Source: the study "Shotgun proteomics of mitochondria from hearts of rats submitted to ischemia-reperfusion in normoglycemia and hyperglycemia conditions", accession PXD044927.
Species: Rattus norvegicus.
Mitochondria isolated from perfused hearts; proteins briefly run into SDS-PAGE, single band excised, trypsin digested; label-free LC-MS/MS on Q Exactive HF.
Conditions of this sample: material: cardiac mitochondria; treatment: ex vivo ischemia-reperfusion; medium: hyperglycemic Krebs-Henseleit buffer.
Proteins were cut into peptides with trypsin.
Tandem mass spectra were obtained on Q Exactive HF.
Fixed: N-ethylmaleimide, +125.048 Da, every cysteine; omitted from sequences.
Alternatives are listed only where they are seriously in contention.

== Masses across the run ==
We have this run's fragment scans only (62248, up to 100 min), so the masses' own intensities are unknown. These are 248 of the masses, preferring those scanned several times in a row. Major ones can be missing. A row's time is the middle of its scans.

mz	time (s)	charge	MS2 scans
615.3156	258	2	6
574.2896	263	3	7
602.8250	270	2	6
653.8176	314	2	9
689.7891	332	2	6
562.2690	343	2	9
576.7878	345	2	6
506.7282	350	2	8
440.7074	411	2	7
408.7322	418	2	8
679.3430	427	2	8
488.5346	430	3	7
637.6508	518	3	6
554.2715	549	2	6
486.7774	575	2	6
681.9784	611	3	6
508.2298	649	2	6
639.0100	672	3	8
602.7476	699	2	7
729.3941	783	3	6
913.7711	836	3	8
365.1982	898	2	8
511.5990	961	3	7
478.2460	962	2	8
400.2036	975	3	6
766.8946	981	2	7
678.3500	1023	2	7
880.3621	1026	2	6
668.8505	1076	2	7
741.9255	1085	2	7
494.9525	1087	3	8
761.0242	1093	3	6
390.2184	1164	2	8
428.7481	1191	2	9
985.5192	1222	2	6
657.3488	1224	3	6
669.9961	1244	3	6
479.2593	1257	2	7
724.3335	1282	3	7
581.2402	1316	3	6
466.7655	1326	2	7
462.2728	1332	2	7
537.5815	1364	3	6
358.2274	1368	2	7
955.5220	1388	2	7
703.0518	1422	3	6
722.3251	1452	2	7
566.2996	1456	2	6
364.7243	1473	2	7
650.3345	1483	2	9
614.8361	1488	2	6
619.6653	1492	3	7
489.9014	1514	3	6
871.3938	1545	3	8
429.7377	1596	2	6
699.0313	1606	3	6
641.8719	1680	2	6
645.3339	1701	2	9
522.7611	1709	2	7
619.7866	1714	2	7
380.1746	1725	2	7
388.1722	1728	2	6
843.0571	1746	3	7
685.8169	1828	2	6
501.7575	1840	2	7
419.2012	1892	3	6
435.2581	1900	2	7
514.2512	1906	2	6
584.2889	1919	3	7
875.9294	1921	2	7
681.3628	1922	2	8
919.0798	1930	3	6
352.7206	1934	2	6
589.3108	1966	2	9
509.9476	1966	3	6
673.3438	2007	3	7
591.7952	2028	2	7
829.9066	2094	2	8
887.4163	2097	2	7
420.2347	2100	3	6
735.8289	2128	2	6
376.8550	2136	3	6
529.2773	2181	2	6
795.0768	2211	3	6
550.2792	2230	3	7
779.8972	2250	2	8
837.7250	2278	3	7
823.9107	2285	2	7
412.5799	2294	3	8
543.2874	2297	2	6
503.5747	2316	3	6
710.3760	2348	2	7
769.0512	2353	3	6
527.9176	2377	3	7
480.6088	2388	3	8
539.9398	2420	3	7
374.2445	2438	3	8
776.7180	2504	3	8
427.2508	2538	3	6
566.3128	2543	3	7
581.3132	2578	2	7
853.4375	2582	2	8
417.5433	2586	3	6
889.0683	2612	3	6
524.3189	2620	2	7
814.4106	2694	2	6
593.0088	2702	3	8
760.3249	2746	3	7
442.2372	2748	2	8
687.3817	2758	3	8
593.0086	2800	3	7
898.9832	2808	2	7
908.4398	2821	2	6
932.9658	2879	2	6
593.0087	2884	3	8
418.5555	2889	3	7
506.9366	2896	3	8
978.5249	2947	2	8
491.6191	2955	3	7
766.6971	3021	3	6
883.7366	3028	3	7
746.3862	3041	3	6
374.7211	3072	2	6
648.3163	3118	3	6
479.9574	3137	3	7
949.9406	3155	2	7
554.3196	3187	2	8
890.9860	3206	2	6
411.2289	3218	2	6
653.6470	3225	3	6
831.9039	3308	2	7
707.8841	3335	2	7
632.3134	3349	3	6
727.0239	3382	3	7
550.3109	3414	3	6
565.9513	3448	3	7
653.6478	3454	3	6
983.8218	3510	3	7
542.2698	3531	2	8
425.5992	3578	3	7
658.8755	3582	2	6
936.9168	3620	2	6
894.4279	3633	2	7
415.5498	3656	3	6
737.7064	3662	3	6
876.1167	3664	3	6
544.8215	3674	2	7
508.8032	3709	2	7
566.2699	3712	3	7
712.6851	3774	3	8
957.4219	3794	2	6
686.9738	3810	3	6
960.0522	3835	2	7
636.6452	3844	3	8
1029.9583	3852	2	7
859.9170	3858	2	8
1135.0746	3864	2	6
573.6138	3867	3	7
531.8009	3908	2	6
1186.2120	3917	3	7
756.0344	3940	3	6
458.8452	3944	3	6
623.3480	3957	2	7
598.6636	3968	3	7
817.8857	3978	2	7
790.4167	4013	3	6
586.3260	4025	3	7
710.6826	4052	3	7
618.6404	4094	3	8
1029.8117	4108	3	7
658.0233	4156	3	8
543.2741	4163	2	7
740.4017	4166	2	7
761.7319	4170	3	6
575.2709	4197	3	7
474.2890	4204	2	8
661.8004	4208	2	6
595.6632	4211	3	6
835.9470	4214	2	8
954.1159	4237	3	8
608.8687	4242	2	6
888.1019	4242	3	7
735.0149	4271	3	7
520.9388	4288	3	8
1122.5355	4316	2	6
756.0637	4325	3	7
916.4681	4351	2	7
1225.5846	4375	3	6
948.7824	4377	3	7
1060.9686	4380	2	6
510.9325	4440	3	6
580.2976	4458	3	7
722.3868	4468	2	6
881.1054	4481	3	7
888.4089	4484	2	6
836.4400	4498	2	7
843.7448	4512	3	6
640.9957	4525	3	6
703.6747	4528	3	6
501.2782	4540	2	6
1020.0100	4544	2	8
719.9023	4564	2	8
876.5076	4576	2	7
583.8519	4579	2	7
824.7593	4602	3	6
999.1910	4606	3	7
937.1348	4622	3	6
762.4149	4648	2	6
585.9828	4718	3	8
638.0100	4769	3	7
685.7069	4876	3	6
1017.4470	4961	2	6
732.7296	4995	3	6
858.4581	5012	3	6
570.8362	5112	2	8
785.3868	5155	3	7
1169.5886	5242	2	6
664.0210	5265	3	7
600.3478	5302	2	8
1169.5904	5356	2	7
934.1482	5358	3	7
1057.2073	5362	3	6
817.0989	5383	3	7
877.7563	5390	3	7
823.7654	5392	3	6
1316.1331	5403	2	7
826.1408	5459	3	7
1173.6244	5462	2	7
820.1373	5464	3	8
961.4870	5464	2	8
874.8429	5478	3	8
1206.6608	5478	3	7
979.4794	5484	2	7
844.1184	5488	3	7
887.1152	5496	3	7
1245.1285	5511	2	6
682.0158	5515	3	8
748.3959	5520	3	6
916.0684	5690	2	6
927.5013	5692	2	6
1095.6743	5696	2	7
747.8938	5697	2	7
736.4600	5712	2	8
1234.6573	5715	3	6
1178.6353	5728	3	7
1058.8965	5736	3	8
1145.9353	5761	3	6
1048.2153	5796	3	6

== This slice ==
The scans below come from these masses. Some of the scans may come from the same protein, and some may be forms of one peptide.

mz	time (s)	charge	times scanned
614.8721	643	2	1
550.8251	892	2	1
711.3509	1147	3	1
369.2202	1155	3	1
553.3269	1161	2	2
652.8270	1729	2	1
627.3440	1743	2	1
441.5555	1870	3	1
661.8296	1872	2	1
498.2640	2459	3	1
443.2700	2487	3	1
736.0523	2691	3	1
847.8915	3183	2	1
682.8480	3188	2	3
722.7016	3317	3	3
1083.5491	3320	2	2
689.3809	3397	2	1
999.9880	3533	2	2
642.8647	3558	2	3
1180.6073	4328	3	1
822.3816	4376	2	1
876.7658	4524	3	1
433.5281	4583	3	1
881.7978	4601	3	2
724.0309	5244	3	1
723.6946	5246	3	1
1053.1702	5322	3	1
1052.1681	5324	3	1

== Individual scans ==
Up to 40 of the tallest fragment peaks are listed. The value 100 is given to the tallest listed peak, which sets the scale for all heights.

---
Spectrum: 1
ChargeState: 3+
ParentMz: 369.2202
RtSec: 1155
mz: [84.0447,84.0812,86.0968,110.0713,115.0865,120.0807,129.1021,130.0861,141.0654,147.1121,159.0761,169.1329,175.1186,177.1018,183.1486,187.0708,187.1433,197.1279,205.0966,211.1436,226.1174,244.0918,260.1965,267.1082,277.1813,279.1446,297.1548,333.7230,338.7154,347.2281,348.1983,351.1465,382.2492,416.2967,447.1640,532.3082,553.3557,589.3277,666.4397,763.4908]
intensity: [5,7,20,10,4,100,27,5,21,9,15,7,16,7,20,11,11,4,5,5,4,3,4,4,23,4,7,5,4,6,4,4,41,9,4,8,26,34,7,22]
Sequence: ADGVPIHLKR
ID confidence: near certain, 99%
From: Cytochrome c oxidase subunit 7A2-like, mitochondrial (Cox7a2l, A0A8I6GHX2)
Peak assignments: 175.1186 -> y1; 416.2967 -> y3; 553.3557 -> y4; 277.1813 -> y4^2; 666.4397 -> y5; 333.7230 -> y5^2; 763.4908 -> y6; 382.2492 -> y6^2; 187.0708 -> b2; 244.0918 -> b3; 159.0761 -> a2; 84.0812 -> imm(K-17); 86.0968 -> imm(L/I); 110.0713 -> imm(H)

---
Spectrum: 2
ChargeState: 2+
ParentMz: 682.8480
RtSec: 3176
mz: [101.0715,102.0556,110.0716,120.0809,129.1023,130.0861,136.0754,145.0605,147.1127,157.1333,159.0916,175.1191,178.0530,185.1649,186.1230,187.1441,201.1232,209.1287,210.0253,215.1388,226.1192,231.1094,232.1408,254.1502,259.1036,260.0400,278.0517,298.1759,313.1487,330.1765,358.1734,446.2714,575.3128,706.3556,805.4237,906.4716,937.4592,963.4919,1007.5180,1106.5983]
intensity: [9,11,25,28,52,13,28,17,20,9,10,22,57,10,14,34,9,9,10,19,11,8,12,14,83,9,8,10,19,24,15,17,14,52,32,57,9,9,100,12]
Sequence: SGNVTTVMETIGR
ID confidence: near certain, 99%
From: Complex I assembly factor ACAD9, mitochondrial (Acad9, B1WC61)
Peak assignments: 175.1191 -> y1; 232.1408 -> y2; 446.2714 -> y4; 575.3128 -> y5; 706.3556 -> y6; 805.4237 -> y7; 906.4716 -> y8; 1007.5180 -> y9; 145.0605 -> b2; 259.1036 -> b3; 358.1734 -> b4; 231.1094 -> a3; 330.1765 -> a4; 187.1441 -> internal TI-28; 201.1232 -> internal VT; 215.1388 -> internal TI; 102.0556 -> imm(E)

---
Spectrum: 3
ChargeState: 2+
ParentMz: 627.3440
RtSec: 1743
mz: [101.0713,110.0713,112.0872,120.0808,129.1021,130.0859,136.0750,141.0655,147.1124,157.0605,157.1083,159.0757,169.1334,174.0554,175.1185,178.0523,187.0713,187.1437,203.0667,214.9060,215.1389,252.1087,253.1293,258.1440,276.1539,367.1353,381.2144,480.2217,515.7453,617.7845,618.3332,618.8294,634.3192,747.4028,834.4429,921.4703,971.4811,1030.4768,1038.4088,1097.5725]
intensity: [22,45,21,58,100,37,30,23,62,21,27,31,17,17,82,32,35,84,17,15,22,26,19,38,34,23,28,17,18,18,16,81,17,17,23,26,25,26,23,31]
Sequence: RPVVGQCTIR
ID confidence: toss-up, 60%
From: Dysferlin (Dysf, A0A0G2K7B6), if the peptide is right
Peak assignments: 175.1185 -> y1; 1097.5725 -> y9; 157.1083 -> y1-18; 618.3332 -> precursor-18^2; 618.8294 -> precursor-17^2; 101.0713 -> imm(Q); 112.0872 -> imm(R-17)

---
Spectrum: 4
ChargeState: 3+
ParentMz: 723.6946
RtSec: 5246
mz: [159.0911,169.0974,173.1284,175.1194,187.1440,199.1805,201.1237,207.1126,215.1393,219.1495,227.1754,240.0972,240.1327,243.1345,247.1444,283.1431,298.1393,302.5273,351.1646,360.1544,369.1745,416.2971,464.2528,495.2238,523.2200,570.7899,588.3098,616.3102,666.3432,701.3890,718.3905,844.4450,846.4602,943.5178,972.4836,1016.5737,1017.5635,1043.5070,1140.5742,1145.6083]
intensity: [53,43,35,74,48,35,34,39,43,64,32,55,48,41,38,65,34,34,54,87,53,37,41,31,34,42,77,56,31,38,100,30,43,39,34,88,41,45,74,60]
Sequence: FVFPFDYLPAEQVCAVAK
ID confidence: very likely, 90%
From: Dysferlin (Dysf, A0A0G2K7B6)
Peak assignments: 616.3102 -> y5; 972.4836 -> y8; 1140.5742 -> y10; 570.7899 -> y10^2; 247.1444 -> b2; 201.1237 -> y2-17; 219.1495 -> a2

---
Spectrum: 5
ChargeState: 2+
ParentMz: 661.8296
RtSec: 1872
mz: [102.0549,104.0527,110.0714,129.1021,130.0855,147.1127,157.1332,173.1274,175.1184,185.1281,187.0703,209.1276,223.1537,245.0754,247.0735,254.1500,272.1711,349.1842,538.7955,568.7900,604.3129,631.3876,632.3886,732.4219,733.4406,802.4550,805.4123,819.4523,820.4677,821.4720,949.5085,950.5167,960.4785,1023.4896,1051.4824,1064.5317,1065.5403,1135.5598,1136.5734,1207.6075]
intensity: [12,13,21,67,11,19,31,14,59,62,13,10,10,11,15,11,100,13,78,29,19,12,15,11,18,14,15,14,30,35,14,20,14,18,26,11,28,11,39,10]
Sequence: MDVGTVYREPR
ID confidence: very likely, 90%
From: Dysferlin (Dysf, A0A0G2K7B6)
Peak assignments: 175.1184 -> y1; 272.1711 -> y2; 819.4523 -> y6; 538.7955 -> y9^2; 247.0735 -> b2; 1051.4824 -> b9; 960.4785 -> y8-17; 1023.4896 -> a9; 102.0549 -> imm(E); 104.0527 -> imm(M)

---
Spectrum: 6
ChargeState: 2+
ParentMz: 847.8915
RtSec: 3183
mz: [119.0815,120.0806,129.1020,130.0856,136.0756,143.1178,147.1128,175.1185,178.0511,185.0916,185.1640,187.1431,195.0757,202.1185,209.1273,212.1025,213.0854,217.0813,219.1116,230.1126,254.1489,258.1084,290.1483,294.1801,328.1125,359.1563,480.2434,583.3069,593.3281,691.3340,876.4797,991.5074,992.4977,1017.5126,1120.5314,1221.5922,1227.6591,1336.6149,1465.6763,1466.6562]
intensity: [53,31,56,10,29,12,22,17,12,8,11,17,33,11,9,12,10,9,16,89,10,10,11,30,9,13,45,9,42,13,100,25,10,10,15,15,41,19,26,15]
Sequence: TQEDTEDPSVIGEFK
ID confidence: near certain, 99%
From: Dysferlin (Dysf, A0A0G2K7B6)
Peak assignments: 147.1128 -> y1; 294.1801 -> y2; 480.2434 -> y4; 593.3281 -> y5; 876.4797 -> y8; 991.5074 -> y9; 1221.5922 -> y11; 1336.6149 -> y12; 1465.6763 -> y13; 230.1126 -> b2; 359.1563 -> b3; 129.1020 -> y1-18; 130.0856 -> y1-17; 212.1025 -> b2-18; 213.0854 -> b2-17; 202.1185 -> a2; 185.0916 -> internal PS; 217.0813 -> internal DT; 258.1084 -> internal QE; 583.3069 -> internal PSVIGE; 120.0806 -> imm(F)

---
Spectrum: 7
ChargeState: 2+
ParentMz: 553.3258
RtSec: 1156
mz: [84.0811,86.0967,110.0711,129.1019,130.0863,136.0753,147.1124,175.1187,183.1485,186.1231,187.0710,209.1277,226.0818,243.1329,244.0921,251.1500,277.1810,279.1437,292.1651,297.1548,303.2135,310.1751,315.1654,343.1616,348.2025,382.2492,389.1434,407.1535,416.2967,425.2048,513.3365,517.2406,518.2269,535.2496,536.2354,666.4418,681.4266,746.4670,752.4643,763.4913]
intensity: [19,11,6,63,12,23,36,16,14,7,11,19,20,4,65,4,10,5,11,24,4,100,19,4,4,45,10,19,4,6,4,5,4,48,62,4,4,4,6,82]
The same neutral mass as scan 1, at another charge and at about the same time. Recurring here: scan 1's b2, b3, y1, y3, y5, y6 and y6^2.
Sequence: ADGVPIHLKR
ID confidence: near certain, 99%
From: Cytochrome c oxidase subunit 7A2-like, mitochondrial (Cox7a2l, A0A8I6GHX2)
Peak assignments: 175.1187 -> y1; 303.2135 -> y2; 416.2967 -> y3; 666.4418 -> y5; 763.4913 -> y6; 382.2492 -> y6^2; 187.0710 -> b2; 244.0921 -> b3; 343.1616 -> b4; 746.4670 -> y6-17; 226.0818 -> b3-18; 315.1654 -> a4; 348.2025 -> internal PIH; 84.0811 -> imm(K-17); 86.0967 -> imm(L/I); 110.0711 -> imm(H)

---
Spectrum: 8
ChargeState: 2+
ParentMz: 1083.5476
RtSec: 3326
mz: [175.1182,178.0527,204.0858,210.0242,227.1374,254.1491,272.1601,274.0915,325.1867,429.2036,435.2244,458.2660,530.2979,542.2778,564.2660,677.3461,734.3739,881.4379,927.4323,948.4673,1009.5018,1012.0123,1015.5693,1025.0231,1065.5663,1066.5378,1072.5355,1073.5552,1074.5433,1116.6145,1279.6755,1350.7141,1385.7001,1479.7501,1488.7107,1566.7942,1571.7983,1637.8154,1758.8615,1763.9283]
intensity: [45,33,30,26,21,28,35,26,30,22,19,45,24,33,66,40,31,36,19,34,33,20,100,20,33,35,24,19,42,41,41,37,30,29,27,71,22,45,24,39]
Sequence: LASAWASEAYTPQGFKPVSR
ID confidence: near certain, 99%
From: Cytochrome c oxidase subunit 7A2-like, mitochondrial (Cox7a2l, A0A8I6GHX2)
Peak assignments: 175.1182 -> y1; 458.2660 -> y4; 1015.5693 -> y9; 1116.6145 -> y10; 1279.6755 -> y11; 1350.7141 -> y12; 1479.7501 -> y13; 1566.7942 -> y14; 1637.8154 -> y15; 272.1601 -> b3; 254.1491 -> b3-18; 325.1867 -> b4-18; 1074.5433 -> precursor-18^2

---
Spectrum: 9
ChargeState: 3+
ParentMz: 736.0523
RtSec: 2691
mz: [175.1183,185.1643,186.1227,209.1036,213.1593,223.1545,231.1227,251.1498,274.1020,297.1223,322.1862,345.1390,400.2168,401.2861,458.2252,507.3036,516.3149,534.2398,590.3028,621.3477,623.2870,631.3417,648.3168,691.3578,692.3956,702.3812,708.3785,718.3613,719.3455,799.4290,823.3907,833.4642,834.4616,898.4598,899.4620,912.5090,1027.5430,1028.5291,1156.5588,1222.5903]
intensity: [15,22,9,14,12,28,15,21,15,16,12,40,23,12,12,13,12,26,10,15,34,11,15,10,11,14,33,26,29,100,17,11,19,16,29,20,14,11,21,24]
Sequence: LVEHSEQKVEDLPADDILR
ID confidence: near certain, 99%
From: Dysferlin (Dysf, A0A0G2K7B6)
Peak assignments: 175.1183 -> y1; 401.2861 -> y3; 516.3149 -> y4; 631.3417 -> y5; 702.3812 -> y6; 799.4290 -> y7; 400.2168 -> y7^2; 912.5090 -> y8; 1027.5430 -> y9; 213.1593 -> b2; 823.3907 -> b7; 590.3028 -> b10^2; 185.1643 -> a2; 345.1390 -> internal SEQ

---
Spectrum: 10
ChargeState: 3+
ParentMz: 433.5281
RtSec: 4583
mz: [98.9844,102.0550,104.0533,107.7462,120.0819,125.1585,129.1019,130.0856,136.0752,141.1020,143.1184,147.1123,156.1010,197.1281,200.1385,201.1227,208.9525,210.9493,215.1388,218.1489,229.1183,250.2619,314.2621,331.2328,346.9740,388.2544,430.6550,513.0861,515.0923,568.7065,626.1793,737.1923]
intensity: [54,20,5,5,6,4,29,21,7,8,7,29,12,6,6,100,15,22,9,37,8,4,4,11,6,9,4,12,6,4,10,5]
Sequence: no confident match

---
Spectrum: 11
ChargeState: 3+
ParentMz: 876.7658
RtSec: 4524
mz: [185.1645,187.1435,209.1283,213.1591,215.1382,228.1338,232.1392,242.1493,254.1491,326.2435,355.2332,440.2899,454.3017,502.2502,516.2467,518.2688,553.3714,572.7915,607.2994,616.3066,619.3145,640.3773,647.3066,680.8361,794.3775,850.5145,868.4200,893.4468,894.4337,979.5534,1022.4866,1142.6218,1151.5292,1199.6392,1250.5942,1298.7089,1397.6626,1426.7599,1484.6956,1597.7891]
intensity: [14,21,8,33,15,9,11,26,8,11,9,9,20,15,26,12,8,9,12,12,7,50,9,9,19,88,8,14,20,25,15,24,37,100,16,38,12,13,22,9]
Sequence: TLLHDADAGHLSFVEEVFENQTR
ID confidence: near certain, 99%
From: Dysferlin (Dysf, A0A0G2K7B6)
Peak assignments: 518.2688 -> y4; 647.3066 -> y5; 794.3775 -> y6; 893.4468 -> y7; 1022.4866 -> y8; 1151.5292 -> y9; 1250.5942 -> y10; 1397.6626 -> y11; 1484.6956 -> y12; 1597.7891 -> y13; 215.1382 -> b2; 894.4337 -> b9; 516.2467 -> b10^2; 572.7915 -> b11^2; 616.3066 -> b12^2; 868.4200 -> b16^2; 607.2994 -> b12-18^2; 680.8361 -> b13-18^2; 187.1435 -> a2
Another precursor seems to contribute: VLIQVGYEPLPPTIGR (2+), giving 213.1591 -> b2; 232.1392 -> y2; 326.2435 -> b3; 454.3017 -> b4; 553.3714 -> b5; 640.3773 -> y6; 850.5145 -> y8; 979.5534 -> y9; 1142.6218 -> y10; 1199.6392 -> y11; 1298.7089 -> y12; 1426.7599 -> y13

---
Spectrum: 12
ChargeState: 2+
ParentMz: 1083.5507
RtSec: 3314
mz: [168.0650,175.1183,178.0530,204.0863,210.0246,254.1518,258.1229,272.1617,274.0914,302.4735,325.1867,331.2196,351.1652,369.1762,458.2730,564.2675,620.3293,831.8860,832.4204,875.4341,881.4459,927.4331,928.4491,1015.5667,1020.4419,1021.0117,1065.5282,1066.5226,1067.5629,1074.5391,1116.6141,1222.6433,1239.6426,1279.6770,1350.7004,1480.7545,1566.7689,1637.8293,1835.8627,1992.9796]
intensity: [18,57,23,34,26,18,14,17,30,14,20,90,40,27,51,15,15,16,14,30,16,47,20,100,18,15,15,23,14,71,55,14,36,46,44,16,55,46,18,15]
The same precursor as scan 8 and at about the same time. Recurring here: that scan's y1, y4, y9, y10, y11, y12, y14 and y15.
Sequence: LASAWASEAYTPQGFKPVSR
ID confidence: very likely, 90%
From: Cytochrome c oxidase subunit 7A2-like, mitochondrial (Cox7a2l, A0A8I6GHX2)
Peak assignments: 175.1183 -> y1; 458.2730 -> y4; 1015.5667 -> y9; 1116.6141 -> y10; 1279.6770 -> y11; 1350.7004 -> y12; 1566.7689 -> y14; 1637.8293 -> y15; 272.1617 -> b3; 254.1518 -> b3-18; 325.1867 -> b4-18; 1074.5391 -> precursor-18^2; 258.1229 -> internal AW

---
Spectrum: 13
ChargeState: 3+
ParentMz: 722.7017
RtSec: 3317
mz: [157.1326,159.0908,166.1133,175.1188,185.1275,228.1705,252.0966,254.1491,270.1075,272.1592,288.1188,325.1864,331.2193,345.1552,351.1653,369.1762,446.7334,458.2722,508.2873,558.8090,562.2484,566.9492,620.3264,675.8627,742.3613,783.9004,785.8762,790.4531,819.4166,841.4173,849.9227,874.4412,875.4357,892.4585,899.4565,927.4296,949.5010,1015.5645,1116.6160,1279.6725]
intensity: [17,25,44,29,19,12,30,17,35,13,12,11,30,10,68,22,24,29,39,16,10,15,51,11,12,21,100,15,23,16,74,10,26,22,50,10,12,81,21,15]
The same neutral mass as scan 8, in a different charge state and at about the same time. The peaks in common include that scan's b3, y1, y4, y9, y10 and y11.
Sequence: LASAWASEAYTPQGFKPVSR
ID confidence: near certain, 99%
From: Cytochrome c oxidase subunit 7A2-like, mitochondrial (Cox7a2l, A0A8I6GHX2)
Peak assignments: 175.1188 -> y1; 458.2722 -> y4; 790.4531 -> y7; 1015.5645 -> y9; 508.2873 -> y9^2; 1116.6160 -> y10; 558.8090 -> y10^2; 1279.6725 -> y11; 675.8627 -> y12^2; 783.9004 -> y14^2; 819.4166 -> y15^2; 185.1275 -> b2; 272.1592 -> b3; 254.1491 -> b3-18; 325.1864 -> b4-18; 157.1326 -> a2; 270.1075 -> internal ASE-18; 288.1188 -> internal ASE; 345.1552 -> internal SAW; 159.0908 -> imm(W)

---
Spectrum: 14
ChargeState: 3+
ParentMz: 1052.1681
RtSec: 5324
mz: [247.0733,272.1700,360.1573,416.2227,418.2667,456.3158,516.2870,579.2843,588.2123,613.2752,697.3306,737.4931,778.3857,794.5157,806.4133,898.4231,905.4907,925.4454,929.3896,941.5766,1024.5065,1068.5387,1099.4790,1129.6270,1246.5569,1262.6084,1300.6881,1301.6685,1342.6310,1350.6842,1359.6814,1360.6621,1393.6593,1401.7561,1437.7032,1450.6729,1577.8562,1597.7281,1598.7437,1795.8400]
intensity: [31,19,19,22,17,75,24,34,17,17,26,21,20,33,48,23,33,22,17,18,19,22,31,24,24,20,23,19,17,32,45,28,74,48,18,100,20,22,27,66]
Sequence: SPATDLDDNLGFLPTFGPCYVNLYGSPR
ID confidence: very likely, 90%
From: Dysferlin (Dysf, A0A0G2K7B6)
Peak assignments: 272.1700 -> y2; 416.2227 -> y4; 579.2843 -> y5; 806.4133 -> y7; 905.4907 -> y8; 1068.5387 -> y9; 1393.6593 -> y11; 697.3306 -> y11^2; 1450.6729 -> y12; 1597.7281 -> y13; 1795.8400 -> y15; 898.4231 -> y15^2; 929.3896 -> b9; 1099.4790 -> b11; 1246.5569 -> b12; 1342.6310 -> b13-17; 1598.7437 -> y13 M+1

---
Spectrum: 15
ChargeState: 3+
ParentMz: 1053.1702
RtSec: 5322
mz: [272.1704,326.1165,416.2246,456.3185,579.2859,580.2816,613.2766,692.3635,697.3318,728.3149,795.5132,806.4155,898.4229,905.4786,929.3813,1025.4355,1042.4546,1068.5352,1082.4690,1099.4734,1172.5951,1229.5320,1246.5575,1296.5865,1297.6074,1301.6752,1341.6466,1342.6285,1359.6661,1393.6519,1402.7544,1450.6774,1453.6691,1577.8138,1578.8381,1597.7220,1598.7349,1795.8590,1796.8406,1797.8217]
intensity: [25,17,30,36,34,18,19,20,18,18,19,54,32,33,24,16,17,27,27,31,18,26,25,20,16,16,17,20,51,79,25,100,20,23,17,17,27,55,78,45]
Sequence: SPATDLDDNLGFLPTFGPCYVNLYGSPR as its M+3 isotope
ID confidence: near certain, 99%
From: Dysferlin (Dysf, A0A0G2K7B6)
Peak assignments: 272.1704 -> y2; 416.2246 -> y4; 579.2859 -> y5; 692.3635 -> y6; 806.4155 -> y7; 905.4786 -> y8; 1068.5352 -> y9; 1296.5865 -> y10; 1393.6519 -> y11; 697.3318 -> y11^2; 1450.6774 -> y12; 1597.7220 -> y13; 1795.8590 -> y15; 898.4229 -> y15^2; 929.3813 -> b9; 1042.4546 -> b10; 1099.4734 -> b11; 1246.5575 -> b12; 1359.6661 -> b13; 1025.4355 -> b10-17; 1082.4690 -> b11-17; 1229.5320 -> b12-17; 1341.6466 -> b13-18; 1342.6285 -> b13-17; 326.1165 -> internal PC; 613.2766 -> internal PATDLD; 1598.7349 -> y13 M+1

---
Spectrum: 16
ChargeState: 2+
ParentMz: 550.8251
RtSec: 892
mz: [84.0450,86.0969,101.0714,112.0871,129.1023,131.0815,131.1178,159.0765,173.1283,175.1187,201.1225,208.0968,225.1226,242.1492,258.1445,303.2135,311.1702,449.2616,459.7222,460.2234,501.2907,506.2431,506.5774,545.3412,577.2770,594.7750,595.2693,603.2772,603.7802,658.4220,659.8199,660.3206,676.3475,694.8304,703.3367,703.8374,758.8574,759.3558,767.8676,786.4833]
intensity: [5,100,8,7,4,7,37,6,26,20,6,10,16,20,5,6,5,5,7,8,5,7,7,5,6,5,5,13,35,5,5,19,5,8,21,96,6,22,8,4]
Sequence: VSQQILEKR
ID confidence: near certain, 99%
From: Complex I assembly factor ACAD9, mitochondrial (Acad9, B1WC61)
Peak assignments: 175.1187 -> y1; 303.2135 -> y2; 545.3412 -> y4; 658.4220 -> y5; 786.4833 -> y6; 501.2907 -> y8^2; 449.2616 -> y7-17^2; 84.0450 -> imm(E-18); 86.0969 -> imm(L/I); 101.0714 -> imm(Q); 112.0871 -> imm(R-17)

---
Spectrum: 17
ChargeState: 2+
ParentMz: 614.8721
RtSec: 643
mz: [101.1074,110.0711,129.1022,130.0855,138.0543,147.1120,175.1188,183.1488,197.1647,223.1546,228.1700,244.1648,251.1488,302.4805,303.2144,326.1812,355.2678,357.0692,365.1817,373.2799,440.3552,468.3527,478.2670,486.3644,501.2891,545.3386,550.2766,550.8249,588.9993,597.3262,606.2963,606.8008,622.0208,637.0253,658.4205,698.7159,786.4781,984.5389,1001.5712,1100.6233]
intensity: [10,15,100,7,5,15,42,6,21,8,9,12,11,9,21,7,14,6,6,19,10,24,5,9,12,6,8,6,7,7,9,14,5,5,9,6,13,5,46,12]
Relative to scan 16, this peptide measures about 128.09 Da heavier. Recurring here: that scan's y1, y2, y4, y5, y6 and y8^2.
Sequence: KVSQQILEKR
ID confidence: near certain, 99%
From: Complex I assembly factor ACAD9, mitochondrial (Acad9, B1WC61)
Peak assignments: 175.1188 -> y1; 303.2144 -> y2; 545.3386 -> y4; 658.4205 -> y5; 786.4781 -> y6; 1001.5712 -> y8; 501.2891 -> y8^2; 1100.6233 -> y9; 550.8249 -> y9^2; 228.1700 -> b2; 984.5389 -> y8-17; 101.1074 -> a1

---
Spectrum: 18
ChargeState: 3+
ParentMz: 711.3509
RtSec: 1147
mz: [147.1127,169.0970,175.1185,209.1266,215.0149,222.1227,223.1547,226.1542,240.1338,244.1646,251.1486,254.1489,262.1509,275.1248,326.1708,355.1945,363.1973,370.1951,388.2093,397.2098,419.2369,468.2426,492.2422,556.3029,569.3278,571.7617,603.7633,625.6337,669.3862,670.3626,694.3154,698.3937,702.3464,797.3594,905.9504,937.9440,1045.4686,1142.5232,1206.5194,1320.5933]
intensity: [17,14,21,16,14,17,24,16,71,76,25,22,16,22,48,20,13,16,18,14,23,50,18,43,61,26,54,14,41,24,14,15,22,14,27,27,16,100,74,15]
Sequence: EKPAIHHIPGFEM[Oxidation]HETSR
ID confidence: very likely, 90%
From: Dysferlin (Dysf, A0A0G2K7B6)
Peak assignments: 175.1185 -> y1; 262.1509 -> y2; 363.1973 -> y3; 492.2422 -> y4; 1206.5194 -> y10; 603.7633 -> y10^2; 797.3594 -> y13^2; 937.9440 -> y16^2; 625.6337 -> y16^3; 355.1945 -> b3; 1045.4686 -> y9-64; 1142.5232 -> y10-64; 571.7617 -> y10-64^2; 905.9504 -> y16-64^2; 240.1338 -> b2-18; 169.0970 -> b3-18^2; 388.2093 -> internal IHH; 419.2369 -> internal PAIH; 669.3862 -> internal PAIHHI

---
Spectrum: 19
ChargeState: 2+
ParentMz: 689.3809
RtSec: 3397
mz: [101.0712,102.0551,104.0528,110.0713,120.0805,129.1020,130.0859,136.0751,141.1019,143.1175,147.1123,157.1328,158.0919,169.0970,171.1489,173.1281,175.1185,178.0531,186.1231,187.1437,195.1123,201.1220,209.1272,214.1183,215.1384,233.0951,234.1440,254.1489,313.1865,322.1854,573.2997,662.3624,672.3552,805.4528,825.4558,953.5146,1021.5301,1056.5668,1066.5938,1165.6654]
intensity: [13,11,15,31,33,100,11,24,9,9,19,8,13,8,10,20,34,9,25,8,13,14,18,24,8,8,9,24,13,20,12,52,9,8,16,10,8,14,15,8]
Sequence: SLRTDALLGEFR
ID confidence: very likely, 90%
From: Dysferlin (Dysf, A0A0G2K7B6)
Peak assignments: 175.1185 -> y1; 322.1854 -> y2; 805.4528 -> y7; 1021.5301 -> y9; 201.1220 -> b2; 573.2997 -> b5; 1056.5668 -> b10; 158.0919 -> y1-17; 173.1281 -> a2; 102.0551 -> imm(E); 120.0805 -> imm(F)

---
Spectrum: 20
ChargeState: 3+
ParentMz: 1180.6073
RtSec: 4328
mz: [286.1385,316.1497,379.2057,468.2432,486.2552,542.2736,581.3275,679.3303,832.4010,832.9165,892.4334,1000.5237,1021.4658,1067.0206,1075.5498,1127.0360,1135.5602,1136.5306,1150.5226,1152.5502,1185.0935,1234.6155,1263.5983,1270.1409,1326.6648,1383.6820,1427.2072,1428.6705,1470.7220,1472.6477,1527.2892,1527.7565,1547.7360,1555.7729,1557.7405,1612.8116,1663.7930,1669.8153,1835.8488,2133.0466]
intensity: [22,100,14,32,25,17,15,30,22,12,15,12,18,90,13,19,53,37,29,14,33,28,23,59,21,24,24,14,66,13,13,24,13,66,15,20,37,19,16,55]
Sequence: TVDLGLSSNIAVVHPSLGDSANKLEENVHYFGR as its M+1 isotope
ID confidence: near certain, 99%
From: Complex I assembly factor ACAD9, mitochondrial (Acad9, B1WC61)
Peak assignments: 379.2057 -> y3; 542.2736 -> y4; 679.3303 -> y5; 892.4334 -> y7; 1021.4658 -> y8; 1150.5226 -> y9; 1263.5983 -> y10; 1663.7930 -> y14; 832.4010 -> y14^2; 1835.8488 -> y16; 2133.0466 -> y19; 1067.0206 -> y19^2; 1135.5602 -> y20^2; 1185.0935 -> y21^2; 1234.6155 -> y22^2; 1270.1409 -> y23^2; 1326.6648 -> y24^2; 1383.6820 -> y25^2; 1427.2072 -> y26^2; 1470.7220 -> y27^2; 1527.2892 -> y28^2; 1555.7729 -> y29^2; 1669.8153 -> y31^2; 316.1497 -> b3; 486.2552 -> b5; 1000.5237 -> b10; 1127.0360 -> y20-17^2; 468.2432 -> b5-18; 581.3275 -> b6-18; 286.1385 -> internal DLG

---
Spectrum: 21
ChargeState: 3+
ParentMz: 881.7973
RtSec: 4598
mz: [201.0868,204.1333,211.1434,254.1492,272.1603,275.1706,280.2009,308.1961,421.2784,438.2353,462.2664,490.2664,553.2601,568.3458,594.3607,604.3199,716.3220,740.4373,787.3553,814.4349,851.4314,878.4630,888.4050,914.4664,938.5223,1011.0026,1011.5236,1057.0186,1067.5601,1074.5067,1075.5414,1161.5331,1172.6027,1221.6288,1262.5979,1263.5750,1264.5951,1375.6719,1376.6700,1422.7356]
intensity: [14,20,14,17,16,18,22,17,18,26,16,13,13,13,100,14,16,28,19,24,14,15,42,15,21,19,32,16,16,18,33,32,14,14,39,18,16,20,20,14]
Sequence: EAPPIIFATPTKLTSSVTAYDYAGK as its M+2 isotope
ID confidence: near certain, 99%
From: Cytochrome c oxidase subunit 7A2-like, mitochondrial (Cox7a2l, A0A8I6GHX2)
Peak assignments: 204.1333 -> y2; 275.1706 -> y3; 438.2353 -> y4; 553.2601 -> y5; 716.3220 -> y6; 787.3553 -> y7; 888.4050 -> y8; 1074.5067 -> y10; 1161.5331 -> y11; 1262.5979 -> y12; 1375.6719 -> y13; 851.4314 -> y16^2; 1011.0026 -> y19^2; 1067.5601 -> y20^2; 1172.6027 -> y22^2; 814.4349 -> y23^3; 201.0868 -> b2; 490.2664 -> b5-18; 211.1434 -> internal PI; 254.1492 -> internal VTA-18; 272.1603 -> internal VTA; 308.1961 -> internal PPI; 421.2784 -> internal PPII; 568.3458 -> internal PPIIF; 1376.6700 -> y13 M+1

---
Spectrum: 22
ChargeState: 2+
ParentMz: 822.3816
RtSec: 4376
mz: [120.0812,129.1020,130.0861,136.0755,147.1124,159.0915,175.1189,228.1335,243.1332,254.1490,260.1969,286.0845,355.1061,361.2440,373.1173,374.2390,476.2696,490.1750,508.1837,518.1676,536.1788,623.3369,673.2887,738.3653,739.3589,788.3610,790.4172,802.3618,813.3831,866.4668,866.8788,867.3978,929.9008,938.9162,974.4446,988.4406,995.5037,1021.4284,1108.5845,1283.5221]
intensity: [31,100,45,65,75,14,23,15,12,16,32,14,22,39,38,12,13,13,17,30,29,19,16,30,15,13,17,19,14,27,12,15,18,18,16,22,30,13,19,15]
Sequence: CGSYLEKDFDTLK
ID confidence: near certain, 99%
From: Dysferlin (Dysf, A0A0G2K7B6)
Peak assignments: 147.1124 -> y1; 260.1969 -> y2; 361.2440 -> y3; 476.2696 -> y4; 623.3369 -> y5; 738.3653 -> y6; 866.4668 -> y7; 995.5037 -> y8; 1108.5845 -> y9; 286.0845 -> b2; 373.1173 -> b3; 536.1788 -> b4; 1021.4284 -> b8; 1283.5221 -> b10; 129.1020 -> y1-18; 130.0861 -> y1-17; 355.1061 -> b3-18; 518.1676 -> b4-18; 508.1837 -> a4; 813.3831 -> precursor-18^2; 243.1332 -> internal LE; 120.0812 -> imm(F); 136.0755 -> imm(Y)

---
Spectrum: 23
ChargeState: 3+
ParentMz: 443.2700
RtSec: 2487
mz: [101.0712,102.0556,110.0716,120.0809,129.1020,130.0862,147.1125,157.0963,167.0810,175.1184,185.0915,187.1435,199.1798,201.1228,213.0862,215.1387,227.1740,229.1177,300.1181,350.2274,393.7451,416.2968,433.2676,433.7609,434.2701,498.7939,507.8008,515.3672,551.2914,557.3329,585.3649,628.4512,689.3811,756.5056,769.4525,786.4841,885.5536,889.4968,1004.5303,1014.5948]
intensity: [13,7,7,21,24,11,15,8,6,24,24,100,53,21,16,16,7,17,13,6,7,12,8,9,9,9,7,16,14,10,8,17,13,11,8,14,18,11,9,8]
Sequence: TIVEEQLVLKR
ID confidence: near certain, 99%
From: Complex I assembly factor ACAD9, mitochondrial (Acad9, B1WC61)
Peak assignments: 175.1184 -> y1; 416.2968 -> y3; 515.3672 -> y4; 628.4512 -> y5; 756.5056 -> y6; 885.5536 -> y7; 1014.5948 -> y8; 507.8008 -> y8^2; 557.3329 -> y9^2; 215.1387 -> b2; 434.2701 -> y7-18^2; 498.7939 -> y8-18^2; 187.1435 -> a2; 201.1228 -> internal VE-28; 229.1177 -> internal VE; 101.0712 -> imm(Q); 102.0556 -> imm(E)

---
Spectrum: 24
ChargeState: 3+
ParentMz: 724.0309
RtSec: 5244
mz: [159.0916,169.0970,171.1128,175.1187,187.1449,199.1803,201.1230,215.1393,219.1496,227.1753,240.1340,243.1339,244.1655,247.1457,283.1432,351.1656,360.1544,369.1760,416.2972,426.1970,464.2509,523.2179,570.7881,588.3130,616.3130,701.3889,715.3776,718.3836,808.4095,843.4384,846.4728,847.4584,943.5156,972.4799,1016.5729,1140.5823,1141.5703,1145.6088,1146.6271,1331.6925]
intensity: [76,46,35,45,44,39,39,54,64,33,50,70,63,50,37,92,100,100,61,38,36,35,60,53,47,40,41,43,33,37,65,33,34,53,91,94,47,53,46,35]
Sequence: FVFPFDYLPAEQVCAVAK as its M+1 isotope
ID confidence: very likely, 90%
From: Dysferlin (Dysf, A0A0G2K7B6)
Peak assignments: 616.3130 -> y5; 715.3776 -> y6; 843.4384 -> y7; 972.4799 -> y8; 1140.5823 -> y10; 570.7881 -> y10^2; 247.1457 -> b2; 201.1230 -> y2-17; 219.1496 -> a2; 360.1544 -> internal PFD; 426.1970 -> internal PAEQ; 523.2179 -> internal PFDY

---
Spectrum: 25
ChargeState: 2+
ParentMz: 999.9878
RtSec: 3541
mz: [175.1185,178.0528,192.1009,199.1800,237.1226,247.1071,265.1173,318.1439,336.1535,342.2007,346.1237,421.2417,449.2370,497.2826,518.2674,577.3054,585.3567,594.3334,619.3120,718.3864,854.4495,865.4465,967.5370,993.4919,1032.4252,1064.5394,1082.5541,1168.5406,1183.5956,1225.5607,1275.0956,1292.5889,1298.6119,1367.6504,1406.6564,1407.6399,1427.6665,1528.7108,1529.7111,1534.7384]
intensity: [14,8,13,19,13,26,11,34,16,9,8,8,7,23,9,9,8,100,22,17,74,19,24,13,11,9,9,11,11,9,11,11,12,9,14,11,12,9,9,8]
Sequence: ILDETEDTDLPYPPPQR
ID confidence: near certain, 99%
From: Dysferlin (Dysf, A0A0G2K7B6)
Peak assignments: 175.1185 -> y1; 497.2826 -> y4; 594.3334 -> y5; 854.4495 -> y7; 967.5370 -> y8; 1082.5541 -> y9; 1183.5956 -> y10; 1298.6119 -> y11; 1427.6665 -> y12; 1528.7108 -> y13; 342.2007 -> b3; 1032.4252 -> b9; 577.3054 -> y5-17; 1064.5394 -> y9-18; 199.1800 -> a2; 346.1237 -> internal DET; 1529.7111 -> y13 M+1

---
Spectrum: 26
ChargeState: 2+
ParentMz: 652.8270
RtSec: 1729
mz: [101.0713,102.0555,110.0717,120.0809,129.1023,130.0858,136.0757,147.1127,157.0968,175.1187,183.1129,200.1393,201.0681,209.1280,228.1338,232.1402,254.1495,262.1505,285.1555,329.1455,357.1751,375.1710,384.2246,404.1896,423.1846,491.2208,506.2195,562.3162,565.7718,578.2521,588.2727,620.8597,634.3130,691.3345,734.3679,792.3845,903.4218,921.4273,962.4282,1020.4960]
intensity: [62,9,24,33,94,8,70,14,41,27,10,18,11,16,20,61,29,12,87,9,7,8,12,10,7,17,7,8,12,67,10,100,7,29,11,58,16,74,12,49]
Sequence: GVQVETISSGDGR
ID confidence: near certain, 99%
From: Peptidyl-prolyl cis-trans isomerase FKBP1A (Fkbp1a, Q62658)
Peak assignments: 175.1187 -> y1; 232.1402 -> y2; 404.1896 -> y4; 491.2208 -> y5; 578.2521 -> y6; 691.3345 -> y7; 792.3845 -> y8; 921.4273 -> y9; 1020.4960 -> y10; 157.0968 -> b2; 285.1555 -> b3; 384.2246 -> b4; 903.4218 -> y9-18; 565.7718 -> y11-18^2; 129.1023 -> a2; 200.1393 -> internal VQ-28; 228.1338 -> internal VQ; 357.1751 -> internal QVE; 101.0713 -> imm(Q); 102.0555 -> imm(E)

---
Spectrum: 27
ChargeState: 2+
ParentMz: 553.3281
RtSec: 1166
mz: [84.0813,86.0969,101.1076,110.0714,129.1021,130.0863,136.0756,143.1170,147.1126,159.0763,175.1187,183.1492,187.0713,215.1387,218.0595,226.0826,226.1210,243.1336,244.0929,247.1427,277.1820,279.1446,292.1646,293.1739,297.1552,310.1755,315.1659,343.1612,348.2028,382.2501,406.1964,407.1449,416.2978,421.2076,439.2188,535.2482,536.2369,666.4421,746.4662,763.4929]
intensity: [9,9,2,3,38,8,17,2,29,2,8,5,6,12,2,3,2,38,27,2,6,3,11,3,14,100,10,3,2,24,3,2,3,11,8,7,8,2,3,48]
The same neutral mass as scan 1, in a different charge state and at about the same time. The peaks in common include scan 1's b2, b3, y1, y3, y5, y6 and y6^2.
Sequence: ADGVPIHLKR
ID confidence: near certain, 99%
From: Cytochrome c oxidase subunit 7A2-like, mitochondrial (Cox7a2l, A0A8I6GHX2)
Peak assignments: 175.1187 -> y1; 416.2978 -> y3; 666.4421 -> y5; 763.4929 -> y6; 382.2501 -> y6^2; 187.0713 -> b2; 244.0929 -> b3; 343.1612 -> b4; 746.4662 -> y6-17; 226.0826 -> b3-18; 159.0763 -> a2; 315.1659 -> a4; 348.2028 -> internal PIH; 84.0813 -> imm(K-17); 86.0969 -> imm(L/I); 101.1076 -> imm(K); 110.0714 -> imm(H)

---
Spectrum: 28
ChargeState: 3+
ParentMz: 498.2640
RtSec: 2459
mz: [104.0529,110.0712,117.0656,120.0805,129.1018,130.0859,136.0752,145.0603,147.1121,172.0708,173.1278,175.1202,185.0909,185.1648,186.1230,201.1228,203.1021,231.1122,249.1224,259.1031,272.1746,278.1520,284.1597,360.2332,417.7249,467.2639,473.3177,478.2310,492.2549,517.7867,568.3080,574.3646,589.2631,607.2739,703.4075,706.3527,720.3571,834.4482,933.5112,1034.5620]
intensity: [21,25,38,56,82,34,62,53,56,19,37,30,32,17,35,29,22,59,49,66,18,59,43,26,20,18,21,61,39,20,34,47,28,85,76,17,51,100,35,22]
Against scan 2, the neutral mass is about 128.09 Da heavier. The peaks in common include scan 2's b2 and b3. Shifted by that mass: scan 2's y2 to 360.2332 (y3 here), y4 to 574.3646 (y5 here), y5 to 703.4075 (y6 here), y6 to 834.4482 (y7 here), y7 to 933.5112 (y8 here).
Sequence: SGNVTTVMETIGRK
ID confidence: near certain, 99%
From: Complex I assembly factor ACAD9, mitochondrial (Acad9, B1WC61)
Peak assignments: 147.1121 -> y1; 360.2332 -> y3; 473.3177 -> y4; 574.3646 -> y5; 703.4075 -> y6; 834.4482 -> y7; 417.7249 -> y7^2; 933.5112 -> y8; 467.2639 -> y8^2; 1034.5620 -> y9; 517.7867 -> y9^2; 568.3080 -> y10^2; 145.0603 -> b2; 259.1031 -> b3; 129.1018 -> y1-18; 130.0859 -> y1-17; 117.0656 -> a2; 492.2549 -> precursor-18^3; 172.0708 -> internal GN; 173.1278 -> internal VT-28; 185.0909 -> internal TT-18; 201.1228 -> internal VT; 203.1021 -> internal TT; 104.0529 -> imm(M)

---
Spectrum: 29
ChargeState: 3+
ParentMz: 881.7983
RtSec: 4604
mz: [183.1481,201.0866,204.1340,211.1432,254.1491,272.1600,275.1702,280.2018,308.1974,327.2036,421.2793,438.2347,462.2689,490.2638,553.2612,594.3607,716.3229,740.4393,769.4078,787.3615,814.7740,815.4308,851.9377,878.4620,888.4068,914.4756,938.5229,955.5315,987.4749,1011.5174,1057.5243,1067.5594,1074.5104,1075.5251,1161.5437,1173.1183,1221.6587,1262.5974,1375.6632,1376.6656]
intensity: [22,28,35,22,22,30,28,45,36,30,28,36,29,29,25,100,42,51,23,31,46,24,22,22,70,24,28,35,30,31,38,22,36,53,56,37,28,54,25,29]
Sequence: EAPPIIFATPTKLTSSVTAYDYAGK as its M+2 isotope
ID confidence: near certain, 99%
From: Cytochrome c oxidase subunit 7A2-like, mitochondrial (Cox7a2l, A0A8I6GHX2)
Peak assignments: 204.1340 -> y2; 275.1702 -> y3; 438.2347 -> y4; 553.2612 -> y5; 716.3229 -> y6; 787.3615 -> y7; 888.4068 -> y8; 987.4749 -> y9; 1074.5104 -> y10; 1161.5437 -> y11; 1262.5974 -> y12; 1375.6632 -> y13; 1067.5594 -> y20^2; 201.0866 -> b2; 490.2638 -> b5-18; 254.1491 -> internal VTA-18; 272.1600 -> internal VTA; 308.1974 -> internal PPI; 327.2036 -> internal PTK; 421.2793 -> internal PPII; 1376.6656 -> y13 M+1

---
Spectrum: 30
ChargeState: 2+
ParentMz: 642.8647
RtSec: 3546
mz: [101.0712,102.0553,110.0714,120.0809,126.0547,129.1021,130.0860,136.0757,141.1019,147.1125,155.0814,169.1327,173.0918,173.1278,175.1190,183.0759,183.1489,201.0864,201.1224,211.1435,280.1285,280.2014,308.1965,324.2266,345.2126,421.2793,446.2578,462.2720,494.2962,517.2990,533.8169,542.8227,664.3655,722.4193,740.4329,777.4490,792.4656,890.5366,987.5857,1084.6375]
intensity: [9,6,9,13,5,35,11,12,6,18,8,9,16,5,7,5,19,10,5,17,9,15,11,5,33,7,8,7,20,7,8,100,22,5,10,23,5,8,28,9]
Sequence: EAPPIIFATPTK
ID confidence: near certain, 99%
From: Cytochrome c oxidase subunit 7A2-like, mitochondrial (Cox7a2l, A0A8I6GHX2)
Peak assignments: 147.1125 -> y1; 345.2126 -> y3; 446.2578 -> y4; 517.2990 -> y5; 664.3655 -> y6; 777.4490 -> y7; 890.5366 -> y8; 987.5857 -> y9; 494.2962 -> y9^2; 1084.6375 -> y10; 542.8227 -> y10^2; 201.0864 -> b2; 129.1021 -> y1-18; 130.0860 -> y1-17; 533.8169 -> y10-18^2; 183.0759 -> b2-18; 280.1285 -> b3-18; 102.0553 -> a1; 173.0918 -> a2; 183.1489 -> internal PI-28; 211.1435 -> internal PI; 308.1965 -> internal PPI; 324.2266 -> internal PII; 421.2793 -> internal PPII; 120.0809 -> imm(F)

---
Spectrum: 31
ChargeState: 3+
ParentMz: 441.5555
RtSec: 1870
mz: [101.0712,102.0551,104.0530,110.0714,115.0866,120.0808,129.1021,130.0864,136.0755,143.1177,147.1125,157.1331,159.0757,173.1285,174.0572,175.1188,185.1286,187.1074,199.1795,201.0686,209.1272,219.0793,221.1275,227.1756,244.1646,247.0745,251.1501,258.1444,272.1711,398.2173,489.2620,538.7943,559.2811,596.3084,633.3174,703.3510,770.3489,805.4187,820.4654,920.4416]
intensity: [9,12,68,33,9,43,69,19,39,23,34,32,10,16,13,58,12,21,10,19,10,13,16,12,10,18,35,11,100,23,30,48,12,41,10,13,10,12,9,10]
The same neutral mass as scan 5, in a different charge state and at about the same time. Shared peaks include scan 5's b2, y1, y2 and y9^2.
Sequence: MDVGTVYREPR
ID confidence: near certain, 99%
From: Dysferlin (Dysf, A0A0G2K7B6)
Peak assignments: 175.1188 -> y1; 272.1711 -> y2; 489.2620 -> y8^2; 538.7943 -> y9^2; 596.3084 -> y10^2; 247.0745 -> b2; 703.3510 -> y5-17; 219.0793 -> a2; 159.0757 -> internal GT; 258.1444 -> internal VGT; 102.0551 -> imm(E); 104.0530 -> imm(M); 136.0755 -> imm(Y)

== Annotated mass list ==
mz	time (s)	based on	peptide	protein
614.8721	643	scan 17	KVSQQILEKR	Acad9
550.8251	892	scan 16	VSQQILEKR	Acad9
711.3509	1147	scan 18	EKPAIHHIPGFEM[Oxidation]HETSR	Dysf
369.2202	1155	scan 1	ADGVPIHLKR	Cox7a2l
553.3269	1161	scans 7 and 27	ADGVPIHLKR	Cox7a2l
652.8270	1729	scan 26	GVQVETISSGDGR	Fkbp1a
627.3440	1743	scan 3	RPVVGQCTIR (uncertain)	Dysf, if the peptide is right
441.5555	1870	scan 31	MDVGTVYREPR	Dysf
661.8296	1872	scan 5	MDVGTVYREPR	Dysf
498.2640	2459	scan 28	SGNVTTVMETIGRK	Acad9
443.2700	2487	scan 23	TIVEEQLVLKR	Acad9
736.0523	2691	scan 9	LVEHSEQKVEDLPADDILR	Dysf
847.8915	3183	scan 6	TQEDTEDPSVIGEFK	Dysf
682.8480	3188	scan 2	SGNVTTVMETIGR	Acad9
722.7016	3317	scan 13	LASAWASEAYTPQGFKPVSR	Cox7a2l
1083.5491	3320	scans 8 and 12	LASAWASEAYTPQGFKPVSR	Cox7a2l
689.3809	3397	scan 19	SLRTDALLGEFR	Dysf
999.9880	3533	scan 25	ILDETEDTDLPYPPPQR	Dysf
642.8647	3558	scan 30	EAPPIIFATPTK	Cox7a2l
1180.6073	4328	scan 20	TVDLGLSSNIAVVHPSLGDSANKLEENVHYFGR as its M+1 isotope	Acad9
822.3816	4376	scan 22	CGSYLEKDFDTLK	Dysf
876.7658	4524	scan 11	TLLHDADAGHLSFVEEVFENQTR	Dysf
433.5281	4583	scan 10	unlabelled	-
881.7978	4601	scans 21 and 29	EAPPIIFATPTKLTSSVTAYDYAGK as its M+2 isotope	Cox7a2l
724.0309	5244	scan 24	FVFPFDYLPAEQVCAVAK as its M+1 isotope	Dysf
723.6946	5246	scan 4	FVFPFDYLPAEQVCAVAK	Dysf
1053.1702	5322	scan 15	SPATDLDDNLGFLPTFGPCYVNLYGSPR as its M+3 isotope	Dysf
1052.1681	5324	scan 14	SPATDLDDNLGFLPTFGPCYVNLYGSPR	Dysf

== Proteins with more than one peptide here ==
- Scans 1, 7, 8, 12, 13, 21, 27, 29 and 30: 4 peptides of Cytochrome c oxidase subunit 7A2-like, mitochondrial (Cox7a2l, A0A8I6GHX2). These scans cover residues 12-56 and 91-100 of its 135 residues.
- Scans 2, 16, 17, 20, 23 and 28: 6 peptides of Complex I assembly factor ACAD9, mitochondrial (Acad9, B1WC61). These scans cover residues 461-474, 482-514, 526-536 and 604-613 of its 625 residues.
- Scans 4, 5, 6, 9, 11, 14, 15, 18, 19, 22, 24, 25 and 31: 10 peptides of Dysferlin (Dysf, A0A0G2K7B6). These scans cover residues 325-347, 536-563, 597-615, 970-992, 1313-1347, 1545-1557, 1586-1600 and 1925-1942 of its 2134 residues. Scan 3 may belong here too.